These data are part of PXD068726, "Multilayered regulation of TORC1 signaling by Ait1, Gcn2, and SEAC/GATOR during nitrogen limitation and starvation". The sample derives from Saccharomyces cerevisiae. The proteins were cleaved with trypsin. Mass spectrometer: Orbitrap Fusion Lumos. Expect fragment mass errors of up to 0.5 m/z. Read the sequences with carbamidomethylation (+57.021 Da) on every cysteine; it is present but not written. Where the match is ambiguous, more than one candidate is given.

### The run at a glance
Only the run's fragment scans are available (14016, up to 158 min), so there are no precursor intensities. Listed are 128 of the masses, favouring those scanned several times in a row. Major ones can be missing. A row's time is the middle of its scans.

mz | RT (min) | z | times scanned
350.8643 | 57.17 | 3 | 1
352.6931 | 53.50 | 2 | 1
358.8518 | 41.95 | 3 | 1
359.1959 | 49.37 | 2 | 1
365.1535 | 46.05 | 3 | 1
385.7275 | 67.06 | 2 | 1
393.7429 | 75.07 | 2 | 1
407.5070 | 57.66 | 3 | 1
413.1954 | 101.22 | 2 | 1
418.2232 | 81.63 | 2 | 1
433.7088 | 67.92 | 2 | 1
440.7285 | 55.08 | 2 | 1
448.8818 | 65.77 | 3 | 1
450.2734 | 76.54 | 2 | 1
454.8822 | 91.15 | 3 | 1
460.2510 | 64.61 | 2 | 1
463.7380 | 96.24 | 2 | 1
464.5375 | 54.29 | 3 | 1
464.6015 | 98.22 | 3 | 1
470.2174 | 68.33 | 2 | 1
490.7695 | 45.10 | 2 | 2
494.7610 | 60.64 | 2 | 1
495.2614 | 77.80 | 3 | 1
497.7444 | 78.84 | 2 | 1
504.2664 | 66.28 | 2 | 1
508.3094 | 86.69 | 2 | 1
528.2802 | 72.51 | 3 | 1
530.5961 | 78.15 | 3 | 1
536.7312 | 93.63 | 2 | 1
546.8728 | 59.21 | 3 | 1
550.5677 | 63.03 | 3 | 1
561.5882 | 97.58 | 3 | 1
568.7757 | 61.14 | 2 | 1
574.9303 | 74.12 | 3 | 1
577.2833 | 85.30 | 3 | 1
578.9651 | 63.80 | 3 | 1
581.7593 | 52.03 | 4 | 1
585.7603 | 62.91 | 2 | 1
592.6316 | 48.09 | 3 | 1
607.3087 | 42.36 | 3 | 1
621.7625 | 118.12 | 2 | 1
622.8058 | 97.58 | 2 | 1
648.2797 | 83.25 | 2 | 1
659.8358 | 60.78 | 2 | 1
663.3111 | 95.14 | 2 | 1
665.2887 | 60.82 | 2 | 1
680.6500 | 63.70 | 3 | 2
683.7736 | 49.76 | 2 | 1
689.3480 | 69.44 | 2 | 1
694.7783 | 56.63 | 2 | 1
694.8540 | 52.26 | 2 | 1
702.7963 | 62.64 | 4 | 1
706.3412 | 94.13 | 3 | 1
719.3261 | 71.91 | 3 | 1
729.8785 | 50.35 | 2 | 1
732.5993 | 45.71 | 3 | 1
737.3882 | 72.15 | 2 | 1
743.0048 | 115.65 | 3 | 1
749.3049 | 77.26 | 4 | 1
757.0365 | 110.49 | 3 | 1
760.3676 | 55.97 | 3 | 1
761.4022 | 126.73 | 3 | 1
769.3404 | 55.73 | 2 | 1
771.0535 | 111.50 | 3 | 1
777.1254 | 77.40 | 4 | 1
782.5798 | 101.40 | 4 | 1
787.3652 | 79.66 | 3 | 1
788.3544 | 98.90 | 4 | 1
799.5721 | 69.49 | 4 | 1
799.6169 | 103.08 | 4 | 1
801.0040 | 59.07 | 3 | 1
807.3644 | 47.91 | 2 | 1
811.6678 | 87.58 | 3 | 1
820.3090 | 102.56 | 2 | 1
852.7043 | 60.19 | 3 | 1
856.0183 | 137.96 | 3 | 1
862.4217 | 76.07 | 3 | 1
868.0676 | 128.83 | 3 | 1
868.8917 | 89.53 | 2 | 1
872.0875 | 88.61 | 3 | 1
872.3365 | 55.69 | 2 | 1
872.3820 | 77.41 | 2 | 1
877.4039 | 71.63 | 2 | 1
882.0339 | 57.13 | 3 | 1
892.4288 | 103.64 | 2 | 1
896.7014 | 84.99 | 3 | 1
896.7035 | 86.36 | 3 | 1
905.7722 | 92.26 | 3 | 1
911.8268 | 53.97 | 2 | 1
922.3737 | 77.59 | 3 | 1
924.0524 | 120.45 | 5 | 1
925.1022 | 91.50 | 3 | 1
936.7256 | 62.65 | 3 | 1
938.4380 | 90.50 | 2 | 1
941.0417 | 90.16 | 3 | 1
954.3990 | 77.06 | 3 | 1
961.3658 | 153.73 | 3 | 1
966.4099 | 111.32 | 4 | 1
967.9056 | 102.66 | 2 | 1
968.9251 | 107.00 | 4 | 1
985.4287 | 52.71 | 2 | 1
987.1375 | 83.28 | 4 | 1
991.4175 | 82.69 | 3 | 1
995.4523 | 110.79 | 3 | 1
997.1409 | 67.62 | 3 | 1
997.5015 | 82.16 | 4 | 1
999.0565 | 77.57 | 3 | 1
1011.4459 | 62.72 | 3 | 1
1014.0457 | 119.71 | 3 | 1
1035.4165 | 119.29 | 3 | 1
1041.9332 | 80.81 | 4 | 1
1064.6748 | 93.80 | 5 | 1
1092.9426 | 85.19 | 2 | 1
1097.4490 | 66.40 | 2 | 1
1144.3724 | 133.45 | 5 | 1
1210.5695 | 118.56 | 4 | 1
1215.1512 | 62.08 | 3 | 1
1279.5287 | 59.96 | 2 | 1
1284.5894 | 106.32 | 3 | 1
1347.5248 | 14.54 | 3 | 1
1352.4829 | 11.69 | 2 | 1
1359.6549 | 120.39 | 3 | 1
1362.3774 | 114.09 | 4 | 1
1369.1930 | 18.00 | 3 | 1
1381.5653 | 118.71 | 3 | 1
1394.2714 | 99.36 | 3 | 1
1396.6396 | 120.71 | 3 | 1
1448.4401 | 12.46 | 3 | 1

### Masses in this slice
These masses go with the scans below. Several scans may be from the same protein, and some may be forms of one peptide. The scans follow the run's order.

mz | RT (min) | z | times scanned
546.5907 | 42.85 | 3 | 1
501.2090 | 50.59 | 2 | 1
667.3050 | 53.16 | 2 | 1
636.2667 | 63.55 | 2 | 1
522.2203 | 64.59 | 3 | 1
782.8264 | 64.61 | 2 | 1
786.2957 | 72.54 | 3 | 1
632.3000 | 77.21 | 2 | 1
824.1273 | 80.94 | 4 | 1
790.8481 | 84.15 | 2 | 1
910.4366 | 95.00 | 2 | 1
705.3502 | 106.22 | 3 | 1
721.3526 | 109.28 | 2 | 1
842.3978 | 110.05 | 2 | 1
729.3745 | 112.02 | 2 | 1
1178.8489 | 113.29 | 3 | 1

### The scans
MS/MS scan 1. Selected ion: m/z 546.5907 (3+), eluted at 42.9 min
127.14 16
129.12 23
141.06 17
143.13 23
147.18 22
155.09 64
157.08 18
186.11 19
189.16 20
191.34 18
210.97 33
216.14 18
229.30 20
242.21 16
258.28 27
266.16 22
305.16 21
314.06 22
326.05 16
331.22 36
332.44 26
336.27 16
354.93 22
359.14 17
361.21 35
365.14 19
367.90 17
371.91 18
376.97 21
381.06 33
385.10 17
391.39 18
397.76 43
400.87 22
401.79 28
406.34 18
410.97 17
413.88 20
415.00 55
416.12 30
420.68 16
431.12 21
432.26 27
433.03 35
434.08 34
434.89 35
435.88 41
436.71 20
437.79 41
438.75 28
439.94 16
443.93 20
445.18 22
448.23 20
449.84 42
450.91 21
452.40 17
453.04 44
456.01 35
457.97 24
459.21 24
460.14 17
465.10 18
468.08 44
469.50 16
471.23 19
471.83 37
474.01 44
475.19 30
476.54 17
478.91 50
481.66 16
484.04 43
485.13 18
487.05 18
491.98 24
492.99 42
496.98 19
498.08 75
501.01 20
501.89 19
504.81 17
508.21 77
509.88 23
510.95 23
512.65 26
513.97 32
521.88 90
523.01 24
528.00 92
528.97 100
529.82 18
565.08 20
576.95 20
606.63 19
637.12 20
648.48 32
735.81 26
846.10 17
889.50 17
Assignments: -
Match: no reliable match

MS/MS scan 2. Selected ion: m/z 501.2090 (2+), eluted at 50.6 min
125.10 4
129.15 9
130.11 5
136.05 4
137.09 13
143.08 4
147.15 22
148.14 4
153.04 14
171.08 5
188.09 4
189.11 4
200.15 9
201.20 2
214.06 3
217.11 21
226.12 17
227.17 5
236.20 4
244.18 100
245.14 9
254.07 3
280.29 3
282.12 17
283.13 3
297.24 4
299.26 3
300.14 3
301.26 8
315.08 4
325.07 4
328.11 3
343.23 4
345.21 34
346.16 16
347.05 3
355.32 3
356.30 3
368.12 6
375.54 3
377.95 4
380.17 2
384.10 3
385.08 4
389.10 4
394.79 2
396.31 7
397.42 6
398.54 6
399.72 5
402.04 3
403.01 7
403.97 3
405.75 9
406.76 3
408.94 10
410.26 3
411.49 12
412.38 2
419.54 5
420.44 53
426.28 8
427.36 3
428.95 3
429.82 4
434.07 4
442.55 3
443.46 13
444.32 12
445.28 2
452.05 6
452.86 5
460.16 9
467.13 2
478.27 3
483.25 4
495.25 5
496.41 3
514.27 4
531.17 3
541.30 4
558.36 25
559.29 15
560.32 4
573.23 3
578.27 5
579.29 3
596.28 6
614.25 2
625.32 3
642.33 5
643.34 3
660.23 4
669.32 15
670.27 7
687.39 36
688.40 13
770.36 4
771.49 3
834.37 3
Assignments:
* 147.15 = y1 +K
* 244.18 = y2 +P
* 345.21 = y3 +T
* 444.32 = y4 +V
* 558.36 = y5 +N
* 687.39 = y6 +E
* 315.08 = b2 +S(ph)M(ox)
* 129.15 = y1-18
* 226.12 = y2-18
* 669.32 = y6-18
* 408.94 = y7-18^2
* 217.11 = b2-98
* 460.16 = b4-98
* 660.23 = b6-98
* 445.28 = y4 13C
* 670.27 = y6-18 13C
* 688.40 = y6 13C
Match: S(ph)M(ox)ENVTPK (prob. 0.99)
From: Vacuolar amino acid transporter 4 (AVT4, P50944)

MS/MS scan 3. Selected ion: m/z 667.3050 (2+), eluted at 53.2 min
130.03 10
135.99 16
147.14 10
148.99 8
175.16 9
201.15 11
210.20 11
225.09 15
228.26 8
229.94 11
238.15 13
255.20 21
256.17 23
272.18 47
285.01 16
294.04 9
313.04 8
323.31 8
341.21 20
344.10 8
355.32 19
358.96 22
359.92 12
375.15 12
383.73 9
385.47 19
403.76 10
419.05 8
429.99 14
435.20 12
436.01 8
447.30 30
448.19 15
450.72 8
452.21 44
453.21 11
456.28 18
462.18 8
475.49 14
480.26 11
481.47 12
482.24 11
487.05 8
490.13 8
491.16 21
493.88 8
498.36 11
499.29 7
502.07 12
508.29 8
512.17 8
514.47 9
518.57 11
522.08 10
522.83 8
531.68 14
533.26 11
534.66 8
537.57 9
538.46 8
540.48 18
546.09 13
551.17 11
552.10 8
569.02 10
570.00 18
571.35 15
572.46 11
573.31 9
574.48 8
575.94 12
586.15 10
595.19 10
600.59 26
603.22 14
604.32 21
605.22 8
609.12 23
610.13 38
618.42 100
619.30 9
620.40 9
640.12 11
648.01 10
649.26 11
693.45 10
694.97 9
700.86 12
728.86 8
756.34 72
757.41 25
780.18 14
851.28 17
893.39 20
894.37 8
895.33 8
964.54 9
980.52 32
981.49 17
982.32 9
Assignments:
* 175.16 = y1 +R
* 272.18 = y2 +P
* 456.28 = y4 +AI
* 756.34 = y7 +GNE
* 893.39 = y8 +H
* 447.30 = y8^2
* 980.52 = y9 +S
* 540.48 = y10^2 +V
* 256.17 = b3-98
* 480.26 = b5-98
* 851.28 = b9-98
* 964.54 = b10-98
* 255.20 = b2 or y2-17
* 618.42 = precursor-98^2
* 757.41 = y7 13C
* 894.37 = y8 13C
* 981.49 = y9 13C
Match: SS(ph)VSHGNEAIPR (prob. 0.60); or S(ph)SVSHGNEAIPR (prob. 0.35)
Localization is not certain.
From: Vacuolar amino acid transporter 4 (AVT4, P50944)

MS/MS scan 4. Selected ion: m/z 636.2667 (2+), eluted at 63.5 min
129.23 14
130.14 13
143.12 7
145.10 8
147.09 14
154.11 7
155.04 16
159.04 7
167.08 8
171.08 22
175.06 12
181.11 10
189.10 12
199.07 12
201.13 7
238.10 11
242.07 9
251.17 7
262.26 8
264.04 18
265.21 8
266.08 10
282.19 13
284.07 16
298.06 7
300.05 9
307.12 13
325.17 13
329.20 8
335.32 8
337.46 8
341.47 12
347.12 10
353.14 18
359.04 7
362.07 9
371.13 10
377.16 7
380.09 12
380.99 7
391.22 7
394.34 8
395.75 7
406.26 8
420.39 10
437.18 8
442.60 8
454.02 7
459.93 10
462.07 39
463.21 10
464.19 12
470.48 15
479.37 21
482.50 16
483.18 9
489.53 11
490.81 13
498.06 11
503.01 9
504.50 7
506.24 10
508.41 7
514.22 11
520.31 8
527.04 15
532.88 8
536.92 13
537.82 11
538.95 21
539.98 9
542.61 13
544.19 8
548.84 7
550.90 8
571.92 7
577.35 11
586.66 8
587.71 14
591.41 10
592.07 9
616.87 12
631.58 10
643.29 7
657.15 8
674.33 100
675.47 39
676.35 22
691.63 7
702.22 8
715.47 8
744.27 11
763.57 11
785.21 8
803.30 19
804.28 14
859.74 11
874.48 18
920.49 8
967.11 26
Assignments:
* 175.06 = y1 +R
* 262.26 = y2 +S
* 462.07 = y4 +SL
* 577.35 = y5 +D
* 674.33 = y6 +P
* 803.30 = y7 +E
* 874.48 = y8 +A
* 571.92 = y10^2 +S(ph)T
* 199.07 = b2-98
* 300.05 = b3-98
* 380.09 = b3-18
* 371.13 = b4-98
* 463.21 = y4 13C
* 675.47 = y6 13C
Match: ES(ph)TAEPDSLSR (prob. 0.60); or EST(ph)AEPDSLSR (prob. 0.40)
Localization is not certain.
From: Nucleus-vacuole junction protein 1 (NVJ1, P38881)

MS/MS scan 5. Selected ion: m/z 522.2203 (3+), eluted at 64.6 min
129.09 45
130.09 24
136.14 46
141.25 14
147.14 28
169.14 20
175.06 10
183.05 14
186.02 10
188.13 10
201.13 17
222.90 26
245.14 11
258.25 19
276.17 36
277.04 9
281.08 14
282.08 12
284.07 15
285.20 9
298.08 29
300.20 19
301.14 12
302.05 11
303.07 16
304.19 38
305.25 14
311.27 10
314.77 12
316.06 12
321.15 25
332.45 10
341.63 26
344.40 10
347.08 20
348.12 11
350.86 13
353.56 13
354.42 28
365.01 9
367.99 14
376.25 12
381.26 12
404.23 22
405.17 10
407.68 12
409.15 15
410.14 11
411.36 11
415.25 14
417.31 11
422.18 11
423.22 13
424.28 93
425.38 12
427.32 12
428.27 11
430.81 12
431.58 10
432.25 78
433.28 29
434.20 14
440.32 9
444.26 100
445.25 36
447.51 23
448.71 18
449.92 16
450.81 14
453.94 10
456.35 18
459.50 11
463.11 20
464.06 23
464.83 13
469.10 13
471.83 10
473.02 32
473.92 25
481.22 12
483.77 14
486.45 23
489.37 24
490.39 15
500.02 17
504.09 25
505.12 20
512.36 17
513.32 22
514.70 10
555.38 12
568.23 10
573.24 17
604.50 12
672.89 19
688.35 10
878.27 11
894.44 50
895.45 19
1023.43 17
Assignments:
* 147.14 = y1 +K
* 276.17 = y2 +E
* 444.26 = y4 +PA
* 573.24 = y5 +E
* 688.35 = y6 +D
* 304.19 = b2 +RF
* 432.25 = b3 +Q
* 415.25 = b3-17
* 894.44 = b7-98
* 1023.43 = b8-98
* 512.36 = b8-98^2
* 404.23 = a3
* 129.09 = a1 or y1-18
* 136.14 = immonium Y
* 433.28 = b3 13C
* 445.25 = y4 13C
* 895.45 = b7-98 13C
Match: RFQYS(ph)DDEPAEK (prob. 0.99)
From: Nucleoporin POM152 (POM152, P39685)

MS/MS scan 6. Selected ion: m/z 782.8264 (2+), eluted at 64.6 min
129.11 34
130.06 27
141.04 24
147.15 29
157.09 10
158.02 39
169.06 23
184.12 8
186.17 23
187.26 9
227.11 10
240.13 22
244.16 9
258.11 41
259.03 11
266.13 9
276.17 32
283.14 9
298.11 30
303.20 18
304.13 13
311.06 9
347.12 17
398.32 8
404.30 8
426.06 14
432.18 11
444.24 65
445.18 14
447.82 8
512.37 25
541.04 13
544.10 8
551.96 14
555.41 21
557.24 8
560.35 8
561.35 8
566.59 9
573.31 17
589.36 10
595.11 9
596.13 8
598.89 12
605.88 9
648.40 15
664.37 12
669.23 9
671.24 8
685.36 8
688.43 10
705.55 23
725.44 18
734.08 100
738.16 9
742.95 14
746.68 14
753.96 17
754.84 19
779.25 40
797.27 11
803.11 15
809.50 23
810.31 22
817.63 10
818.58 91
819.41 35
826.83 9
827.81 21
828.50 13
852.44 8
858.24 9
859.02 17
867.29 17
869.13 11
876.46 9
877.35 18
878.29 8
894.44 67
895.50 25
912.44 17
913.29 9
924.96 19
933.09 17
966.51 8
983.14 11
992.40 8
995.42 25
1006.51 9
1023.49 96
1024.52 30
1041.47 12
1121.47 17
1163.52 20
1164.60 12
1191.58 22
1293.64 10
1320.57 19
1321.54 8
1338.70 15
Same neutral mass as scan 5, in a different charge state and at about the same time. Shared peaks include that scan's b3, y1, y4, y5 and y6.
Assignments:
* 147.15 = y1 +K
* 347.12 = y3 +AE
* 444.24 = y4 +P
* 573.31 = y5 +E
* 688.43 = y6 +D
* 432.18 = b3 +RFQ
* 877.35 = b6 +YS(ph)D
* 992.40 = b7 +D
* 1121.47 = b8 +E
* 258.11 = y2-18
* 1163.52 = y10-98
* 664.37 = b5-98
* 779.25 = b6-98
* 894.44 = b7-98
* 447.82 = b7-98^2
* 1023.49 = b8-98
* 1191.58 = b10-98
* 1320.57 = b11-98
* 129.11 = a1
* 404.30 = a3
* 276.17 = y2 or a2
* 734.08 = precursor-98^2
* 445.18 = y4 13C
* 878.29 = b6 13C
* 895.50 = b7-98 13C
* 1024.52 = b8-98 13C
* 1164.60 = y10-98 13C
* 1321.54 = b11-98 13C
Match: RFQYS(ph)DDEPAEK (prob. 0.99)
From: Nucleoporin POM152 (POM152, P39685)

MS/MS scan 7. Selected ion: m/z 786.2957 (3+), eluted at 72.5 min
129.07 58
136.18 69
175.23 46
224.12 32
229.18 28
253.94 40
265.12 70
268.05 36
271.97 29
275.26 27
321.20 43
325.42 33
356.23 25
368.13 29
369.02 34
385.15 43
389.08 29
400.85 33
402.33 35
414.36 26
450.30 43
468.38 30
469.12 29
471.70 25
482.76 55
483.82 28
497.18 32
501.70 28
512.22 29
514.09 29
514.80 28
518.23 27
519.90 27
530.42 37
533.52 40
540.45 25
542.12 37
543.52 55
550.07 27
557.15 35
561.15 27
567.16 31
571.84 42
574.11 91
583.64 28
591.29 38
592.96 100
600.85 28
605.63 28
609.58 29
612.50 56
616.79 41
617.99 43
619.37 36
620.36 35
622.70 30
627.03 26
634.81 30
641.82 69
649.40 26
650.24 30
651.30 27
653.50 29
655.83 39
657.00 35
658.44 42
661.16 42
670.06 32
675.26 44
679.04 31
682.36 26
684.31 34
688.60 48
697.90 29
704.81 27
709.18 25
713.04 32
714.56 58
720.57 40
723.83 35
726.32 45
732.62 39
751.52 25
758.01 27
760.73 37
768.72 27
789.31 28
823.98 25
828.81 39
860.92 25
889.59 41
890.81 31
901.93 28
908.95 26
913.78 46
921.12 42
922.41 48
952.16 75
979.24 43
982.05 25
Assignments: -
Match: unidentified

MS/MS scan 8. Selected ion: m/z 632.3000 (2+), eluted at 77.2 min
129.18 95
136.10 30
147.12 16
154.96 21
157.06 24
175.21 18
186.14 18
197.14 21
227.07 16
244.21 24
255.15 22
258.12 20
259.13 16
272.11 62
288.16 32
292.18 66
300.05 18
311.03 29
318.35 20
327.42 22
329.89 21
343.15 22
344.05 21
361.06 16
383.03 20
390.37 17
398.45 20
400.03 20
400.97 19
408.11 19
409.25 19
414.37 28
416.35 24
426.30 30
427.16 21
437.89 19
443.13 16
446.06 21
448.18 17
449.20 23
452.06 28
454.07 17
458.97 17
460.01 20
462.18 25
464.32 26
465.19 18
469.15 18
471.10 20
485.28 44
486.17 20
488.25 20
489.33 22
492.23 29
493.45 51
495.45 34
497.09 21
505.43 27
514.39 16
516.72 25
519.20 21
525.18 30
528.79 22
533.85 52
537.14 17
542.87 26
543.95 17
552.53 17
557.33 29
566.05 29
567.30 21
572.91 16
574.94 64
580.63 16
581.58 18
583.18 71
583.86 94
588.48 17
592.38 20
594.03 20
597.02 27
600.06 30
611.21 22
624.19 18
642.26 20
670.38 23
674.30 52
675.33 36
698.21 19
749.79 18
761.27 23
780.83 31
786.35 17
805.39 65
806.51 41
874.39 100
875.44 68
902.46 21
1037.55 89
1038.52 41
Assignments:
* 175.21 = y1 +R
* 272.11 = y2 +P
* 674.30 = y6
* 805.39 = y7 +M
* 292.18 = b2 +KY
* 458.97 = b3 +S(ph)
* 157.06 = y1-18
* 255.15 = y2-17
* 874.39 = y8-98
* 1037.55 = y9-98
* 361.06 = b3-98
* 492.23 = b4-98
* 761.27 = b6-17
* 583.18 = precursor-98^2
* 136.10 = immonium Y
* 806.51 = y7 13C
* 875.44 = y8-98 13C
* 1038.52 = y9-98 13C
Match: KYS(ph)MSTLTPR (prob. 0.99)
From: Vacuolar amino acid transporter 4 (AVT4, P50944)

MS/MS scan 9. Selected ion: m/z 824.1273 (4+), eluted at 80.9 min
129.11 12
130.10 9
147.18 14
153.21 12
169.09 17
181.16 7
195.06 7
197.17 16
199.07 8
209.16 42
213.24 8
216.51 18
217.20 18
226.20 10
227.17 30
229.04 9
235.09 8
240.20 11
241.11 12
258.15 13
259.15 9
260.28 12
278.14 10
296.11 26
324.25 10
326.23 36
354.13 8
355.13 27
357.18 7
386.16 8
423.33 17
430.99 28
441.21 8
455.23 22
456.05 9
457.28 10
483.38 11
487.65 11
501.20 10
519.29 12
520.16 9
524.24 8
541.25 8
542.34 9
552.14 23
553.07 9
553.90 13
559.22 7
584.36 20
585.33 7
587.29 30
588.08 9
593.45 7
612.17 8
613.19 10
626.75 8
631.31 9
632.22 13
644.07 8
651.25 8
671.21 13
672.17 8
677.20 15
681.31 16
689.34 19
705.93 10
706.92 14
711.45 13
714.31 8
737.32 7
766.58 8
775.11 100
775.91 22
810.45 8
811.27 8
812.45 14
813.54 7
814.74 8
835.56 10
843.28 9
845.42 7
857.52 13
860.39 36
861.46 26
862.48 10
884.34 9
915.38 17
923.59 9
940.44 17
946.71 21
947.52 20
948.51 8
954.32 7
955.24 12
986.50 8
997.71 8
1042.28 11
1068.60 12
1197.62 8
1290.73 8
Assignments:
* 235.09 = y2 +ES
* 689.34 = y6
* 915.38 = y8 +PE
* 258.15 = b2 +KE
* 587.29 = b5 +EEA
* 812.45 = b7 +PQ
* 940.44 = b8 +Q
* 1068.60 = b9 +Q
* 706.92 = b12^2 +QSE
* 240.20 = b2-18
* 241.11 = b2-17
* 559.22 = a5
* 813.54 = b7 13C
Match: KEEEAPQQQQSEQQPEQGEAVPEPVEEES (prob. 0.90)
From: Coatomer subunit beta' (SEC27, P41811)

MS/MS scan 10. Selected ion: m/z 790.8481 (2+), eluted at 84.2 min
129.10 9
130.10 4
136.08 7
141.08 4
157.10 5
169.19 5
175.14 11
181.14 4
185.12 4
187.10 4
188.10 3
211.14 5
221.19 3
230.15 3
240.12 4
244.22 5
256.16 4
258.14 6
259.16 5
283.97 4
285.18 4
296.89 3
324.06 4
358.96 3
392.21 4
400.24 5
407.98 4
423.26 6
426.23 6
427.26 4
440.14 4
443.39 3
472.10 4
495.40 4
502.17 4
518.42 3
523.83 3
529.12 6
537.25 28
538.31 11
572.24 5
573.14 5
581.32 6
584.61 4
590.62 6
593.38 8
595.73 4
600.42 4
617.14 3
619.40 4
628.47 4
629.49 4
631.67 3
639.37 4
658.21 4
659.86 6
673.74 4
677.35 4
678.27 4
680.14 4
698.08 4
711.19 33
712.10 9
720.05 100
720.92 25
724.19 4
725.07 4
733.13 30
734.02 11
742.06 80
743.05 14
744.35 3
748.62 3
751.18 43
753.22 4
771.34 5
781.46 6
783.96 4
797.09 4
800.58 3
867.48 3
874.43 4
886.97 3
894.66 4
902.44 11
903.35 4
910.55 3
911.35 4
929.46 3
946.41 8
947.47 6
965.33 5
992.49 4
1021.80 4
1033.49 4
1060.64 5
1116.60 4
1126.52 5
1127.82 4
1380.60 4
Assignments:
* 175.14 = y1 +R
* 423.26 = y3 +FT
* 537.25 = y4 +N
* 781.46 = y6 +ED
* 910.55 = y7 +E
* 256.16 = b2 +RV
* 929.46 = b7
* 157.10 = y1-18
* 258.14 = y2-18
* 1126.52 = y9-98
* 426.23 = b4-98
* 911.35 = b7-18
* 946.41 = b8-98
* 1060.64 = b9-98
* 129.10 = a1
* 742.06 = precursor-98^2
* 538.31 = y4 13C
* 947.47 = b8-98 13C
Match: RVTS(ph)FEEDNFTR (prob. 0.95); or RVT(ph)SFEEDNFTR (prob. 0.05)
Localization is not certain.
From: U3 small nucleolar ribonucleoprotein protein LCP5 (LCP5, P40079)

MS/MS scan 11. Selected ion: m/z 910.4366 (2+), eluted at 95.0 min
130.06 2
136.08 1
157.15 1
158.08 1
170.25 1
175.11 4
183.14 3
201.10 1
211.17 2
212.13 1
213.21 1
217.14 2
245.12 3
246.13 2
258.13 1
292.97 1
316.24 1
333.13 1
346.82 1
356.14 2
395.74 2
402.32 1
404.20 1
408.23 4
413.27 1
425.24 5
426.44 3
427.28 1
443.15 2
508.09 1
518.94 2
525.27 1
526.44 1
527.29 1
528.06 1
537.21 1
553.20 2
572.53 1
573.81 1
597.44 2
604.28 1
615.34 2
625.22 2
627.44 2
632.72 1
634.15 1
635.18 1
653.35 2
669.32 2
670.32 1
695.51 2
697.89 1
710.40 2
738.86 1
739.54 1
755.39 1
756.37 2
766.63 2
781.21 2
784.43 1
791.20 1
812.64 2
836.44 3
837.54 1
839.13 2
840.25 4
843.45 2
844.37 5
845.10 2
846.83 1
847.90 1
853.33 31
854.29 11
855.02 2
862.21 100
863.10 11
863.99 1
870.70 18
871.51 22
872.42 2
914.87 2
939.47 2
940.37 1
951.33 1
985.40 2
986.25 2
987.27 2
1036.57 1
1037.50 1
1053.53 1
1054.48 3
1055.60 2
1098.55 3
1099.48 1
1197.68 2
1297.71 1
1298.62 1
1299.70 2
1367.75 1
Assignments:
* 175.11 = y1 +R
* 756.37 = b7
* 870.70 = b8 +N
* 245.12 = y2-17
* 408.23 = y3-17
* 853.33 = b8-17
* 854.29 = b8-17 13C
Match: RAQSTVLNS(ph)NPFYSR (prob. 0.65); or RAQST(ph)VLNSNPFYSR (prob. 0.25); or RAQS(ph)TVLNSNPFYSR (prob. 0.05)
Localization is not certain.
From: Vacuolar amino acid transporter 4 (AVT4, P50944)

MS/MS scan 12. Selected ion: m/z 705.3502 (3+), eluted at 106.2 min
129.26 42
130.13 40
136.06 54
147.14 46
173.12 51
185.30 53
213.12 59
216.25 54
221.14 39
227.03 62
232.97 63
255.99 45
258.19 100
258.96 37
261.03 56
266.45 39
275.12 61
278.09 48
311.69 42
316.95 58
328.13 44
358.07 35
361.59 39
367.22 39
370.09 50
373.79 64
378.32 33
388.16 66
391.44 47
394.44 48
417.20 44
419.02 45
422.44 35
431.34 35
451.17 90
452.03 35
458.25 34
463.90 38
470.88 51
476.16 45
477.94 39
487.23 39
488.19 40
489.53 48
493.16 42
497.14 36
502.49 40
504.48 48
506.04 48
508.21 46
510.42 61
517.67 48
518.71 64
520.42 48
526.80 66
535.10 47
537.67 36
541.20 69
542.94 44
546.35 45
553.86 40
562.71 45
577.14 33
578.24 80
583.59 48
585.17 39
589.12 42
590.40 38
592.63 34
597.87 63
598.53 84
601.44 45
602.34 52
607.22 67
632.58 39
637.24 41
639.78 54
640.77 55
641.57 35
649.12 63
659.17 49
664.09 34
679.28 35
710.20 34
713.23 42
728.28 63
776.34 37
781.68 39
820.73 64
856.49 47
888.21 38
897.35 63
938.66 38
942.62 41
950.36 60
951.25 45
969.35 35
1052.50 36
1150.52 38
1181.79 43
Assignments:
* 147.14 = y1 +K
* 275.12 = y2 +Q
* 950.36 = y8
* 1150.52 = y10 +SL
* 639.78 = y11^2 +Q
* 388.16 = y3 or b4
* 136.06 = immonium Y
* 951.25 = y8 13C
Match: TNTATSPYQSLANS(ph)PLIQK (prob. 0.98)
From: Anaphase-promoting complex subunit CDC16 (CDC16, P09798)

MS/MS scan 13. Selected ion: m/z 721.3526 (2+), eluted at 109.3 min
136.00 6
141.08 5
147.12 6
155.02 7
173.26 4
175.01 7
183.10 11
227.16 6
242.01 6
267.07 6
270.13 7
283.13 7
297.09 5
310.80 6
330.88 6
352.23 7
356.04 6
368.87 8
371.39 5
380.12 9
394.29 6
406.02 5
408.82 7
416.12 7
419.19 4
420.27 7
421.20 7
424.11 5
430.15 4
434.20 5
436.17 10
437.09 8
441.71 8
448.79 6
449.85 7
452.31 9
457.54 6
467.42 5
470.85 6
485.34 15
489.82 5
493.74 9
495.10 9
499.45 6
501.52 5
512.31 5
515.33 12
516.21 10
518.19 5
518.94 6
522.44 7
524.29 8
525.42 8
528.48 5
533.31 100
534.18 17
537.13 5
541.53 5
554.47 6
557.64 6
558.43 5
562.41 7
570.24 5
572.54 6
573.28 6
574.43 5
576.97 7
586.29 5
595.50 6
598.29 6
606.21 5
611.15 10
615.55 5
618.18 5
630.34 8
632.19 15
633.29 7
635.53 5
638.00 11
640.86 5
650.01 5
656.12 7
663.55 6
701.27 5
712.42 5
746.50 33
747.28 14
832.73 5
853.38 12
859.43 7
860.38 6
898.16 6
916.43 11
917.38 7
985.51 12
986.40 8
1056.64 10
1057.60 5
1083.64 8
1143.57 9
Assignments:
* 175.01 = y1 +R
* 436.17 = y4 +GGF
* 533.31 = y5 +P
* 632.19 = y6 +V
* 746.50 = y7 +N
* 859.43 = y8 +L
* 916.43 = y9 +G
* 1083.64 = y10 +S(ph)
* 419.19 = y4-17
* 515.33 = y5-18
* 985.51 = y10-98
* 1056.64 = y11-98
* 1143.57 = y12-98
* 183.10 = b2-18
* 270.13 = b3-18
* 485.34 = b6-98
* 598.29 = b7-98
* 173.26 = a2
* 534.18 = y5 13C
* 633.29 = y6 13C
* 917.38 = y9 13C
* 986.40 = y10-98 13C
* 1057.60 = y11-98 13C
Match: LSSAS(ph)GLNVPGGFR (prob. 0.75); or LS(ph)SASGLNVPGGFR (prob. 0.15); or LSS(ph)ASGLNVPGGFR (prob. 0.10)
Localization is not certain.
From: Vacuolar amino acid transporter 4 (AVT4, P50944)

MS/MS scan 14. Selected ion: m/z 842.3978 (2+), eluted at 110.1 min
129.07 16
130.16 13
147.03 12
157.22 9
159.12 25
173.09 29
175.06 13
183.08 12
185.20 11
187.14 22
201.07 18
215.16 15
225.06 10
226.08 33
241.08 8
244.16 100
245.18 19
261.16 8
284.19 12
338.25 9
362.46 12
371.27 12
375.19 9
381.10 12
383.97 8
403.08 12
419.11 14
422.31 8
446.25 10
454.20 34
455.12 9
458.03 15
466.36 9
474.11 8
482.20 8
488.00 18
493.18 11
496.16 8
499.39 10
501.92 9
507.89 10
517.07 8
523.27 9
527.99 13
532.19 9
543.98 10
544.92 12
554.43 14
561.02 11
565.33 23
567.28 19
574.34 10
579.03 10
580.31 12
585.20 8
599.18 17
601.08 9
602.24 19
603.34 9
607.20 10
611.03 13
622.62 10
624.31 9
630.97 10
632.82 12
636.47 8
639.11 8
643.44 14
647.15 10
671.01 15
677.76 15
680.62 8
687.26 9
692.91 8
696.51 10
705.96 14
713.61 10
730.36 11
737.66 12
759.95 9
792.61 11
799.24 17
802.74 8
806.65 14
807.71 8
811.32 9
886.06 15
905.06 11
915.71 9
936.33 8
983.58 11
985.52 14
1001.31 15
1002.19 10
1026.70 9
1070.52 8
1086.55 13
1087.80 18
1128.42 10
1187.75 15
Assignments:
* 147.03 = y1 +K
* 244.16 = y2 +P
* 454.20 = y4 +PI
* 567.28 = y5 +I
* 985.52 = y9
* 1086.55 = y10 +T
* 543.98 = y10^2
* 1187.75 = y11 +T
* 201.07 = b2 +SI
* 129.07 = y1-18
* 226.08 = y2-18
* 183.08 = b2-18
* 173.09 = a2
* 455.12 = y4 13C
Match: SIS(ph)ETTTDSDIPIPK (prob. 0.65); or SISET(ph)TTDSDIPIPK (prob. 0.20); or S(ph)ISETTTDSDIPIPK (prob. 0.10)
Localization is not certain.
From: TATA-binding protein-associated factor MOT1 (MOT1, P32333)

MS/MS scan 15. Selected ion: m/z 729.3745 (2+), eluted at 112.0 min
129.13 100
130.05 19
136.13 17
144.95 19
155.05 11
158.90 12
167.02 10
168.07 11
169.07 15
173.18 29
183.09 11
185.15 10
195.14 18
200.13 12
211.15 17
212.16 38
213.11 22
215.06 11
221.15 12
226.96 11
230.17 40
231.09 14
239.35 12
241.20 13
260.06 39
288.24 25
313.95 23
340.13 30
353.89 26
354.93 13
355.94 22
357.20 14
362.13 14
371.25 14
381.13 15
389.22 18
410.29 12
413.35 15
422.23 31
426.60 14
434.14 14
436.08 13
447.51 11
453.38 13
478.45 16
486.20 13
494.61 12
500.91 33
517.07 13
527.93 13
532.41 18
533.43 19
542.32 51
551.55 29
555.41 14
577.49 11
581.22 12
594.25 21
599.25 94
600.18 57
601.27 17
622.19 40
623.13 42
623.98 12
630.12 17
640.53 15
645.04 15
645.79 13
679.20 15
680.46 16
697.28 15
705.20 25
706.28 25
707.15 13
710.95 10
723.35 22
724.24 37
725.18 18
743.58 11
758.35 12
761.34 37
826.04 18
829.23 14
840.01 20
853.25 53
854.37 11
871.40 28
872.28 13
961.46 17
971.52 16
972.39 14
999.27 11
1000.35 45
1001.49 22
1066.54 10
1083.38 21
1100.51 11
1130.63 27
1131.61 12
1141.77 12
Assignments:
* 260.06 = y2 +LK
* 389.22 = y3 +E
* 230.17 = b2 +TK
* 129.13 = y1-18
* 1130.63 = y10-98
* 212.16 = b2-18
* 761.34 = b7-98
* 971.52 = b9-98
* 1100.51 = b10-98
* 599.25 = y5 or b5
* 680.46 = precursor-98^2
* 1131.61 = y10-98 13C
Match: TKSS(ph)DFLPIELK (prob. 0.55); or TKS(ph)SDFLPIELK (prob. 0.45)
Localization is not certain.
From: Protein SBE22 (SBE22, P38814)

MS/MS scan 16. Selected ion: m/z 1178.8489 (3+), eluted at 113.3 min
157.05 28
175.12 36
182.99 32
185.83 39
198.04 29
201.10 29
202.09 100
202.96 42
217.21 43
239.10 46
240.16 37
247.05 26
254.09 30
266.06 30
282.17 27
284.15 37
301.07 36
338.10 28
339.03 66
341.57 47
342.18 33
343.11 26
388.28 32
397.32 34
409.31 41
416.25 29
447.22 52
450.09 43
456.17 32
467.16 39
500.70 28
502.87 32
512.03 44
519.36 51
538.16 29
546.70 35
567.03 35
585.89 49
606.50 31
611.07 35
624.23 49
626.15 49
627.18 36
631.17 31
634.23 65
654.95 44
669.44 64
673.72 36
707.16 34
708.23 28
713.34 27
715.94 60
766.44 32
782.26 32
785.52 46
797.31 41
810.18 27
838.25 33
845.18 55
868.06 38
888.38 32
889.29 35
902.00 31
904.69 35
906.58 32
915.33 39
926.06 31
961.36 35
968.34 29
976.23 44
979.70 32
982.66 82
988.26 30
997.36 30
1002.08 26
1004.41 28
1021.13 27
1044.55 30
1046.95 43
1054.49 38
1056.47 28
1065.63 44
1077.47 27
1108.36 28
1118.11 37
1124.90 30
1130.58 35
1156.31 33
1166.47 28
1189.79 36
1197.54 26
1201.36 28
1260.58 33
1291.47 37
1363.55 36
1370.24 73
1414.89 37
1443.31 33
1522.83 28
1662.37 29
Assignments:
* 538.16 = y4
* 338.10 = y5^2 +H
* 889.29 = y7 +IT
* 1004.41 = y8 +D
* 1189.79 = y11 +AGG
* 1363.55 = y13 +SS
* 968.34 = y18^2
* 202.09 = b2 +NS
* 447.22 = b5 +SAS
* 1108.36 = y33-98^3
* 1021.13 = b20-18^2
Match: NSSASTIAAANVDS(ph)DDDETNLSSAGGDITHDIYK (prob. 0.20); or NSSAST(ph)IAAANVDSDDDETNLSSAGGDITHDIYK (prob. 0.15); or NSSAS(ph)TIAAANVDSDDDETNLSSAGGDITHDIYK (prob. 0.15); or NSSASTIAAANVDSDDDET(ph)NLSSAGGDITHDIYK (prob. 0.15)
Localization is not certain.
From: Vacuolar amino acid transporter 4 (AVT4, P50944), if the peptide is right

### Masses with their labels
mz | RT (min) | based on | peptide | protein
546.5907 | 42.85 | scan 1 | no label | -
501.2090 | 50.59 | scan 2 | S(ph)M(ox)ENVTPK | AVT4
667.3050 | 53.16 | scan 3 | SS(ph)VSHGNEAIPR (site uncertain) | AVT4
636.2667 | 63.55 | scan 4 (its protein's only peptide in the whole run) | ES(ph)TAEPDSLSR (site uncertain) | NVJ1 (rests on one peptide)
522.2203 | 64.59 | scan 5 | RFQYS(ph)DDEPAEK | POM152
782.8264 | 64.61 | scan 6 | RFQYS(ph)DDEPAEK | POM152
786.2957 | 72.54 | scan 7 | no label | -
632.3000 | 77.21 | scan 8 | KYS(ph)MSTLTPR | AVT4
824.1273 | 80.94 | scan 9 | KEEEAPQQQQSEQQPEQGEAVPEPVEEES | SEC27
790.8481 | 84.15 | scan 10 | RVTS(ph)FEEDNFTR (site uncertain) | LCP5
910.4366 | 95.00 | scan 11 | RAQSTVLNS(ph)NPFYSR (site uncertain) | AVT4
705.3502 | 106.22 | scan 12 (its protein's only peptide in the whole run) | TNTATSPYQSLANS(ph)PLIQK | CDC16 (rests on one peptide)
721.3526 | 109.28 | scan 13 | LSSAS(ph)GLNVPGGFR (site uncertain) | AVT4
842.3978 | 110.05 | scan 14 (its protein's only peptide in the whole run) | SIS(ph)ETTTDSDIPIPK (site uncertain) | MOT1 (rests on one peptide)
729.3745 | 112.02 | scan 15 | TKSS(ph)DFLPIELK (site uncertain) | SBE22
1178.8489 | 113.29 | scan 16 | NSSASTIAAANVDS(ph)DDDETNLSSAGGDITHDIYK (only a guess) | AVT4, if the peptide is right

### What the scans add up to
- Scans 2, 3, 8, 11 and 13: 5 peptides of Vacuolar amino acid transporter 4 (AVT4, P50944). These scans cover residues 31-55, 100-111, 165-172 and 179-192 of its 713 residues. Scan 16 may belong here too.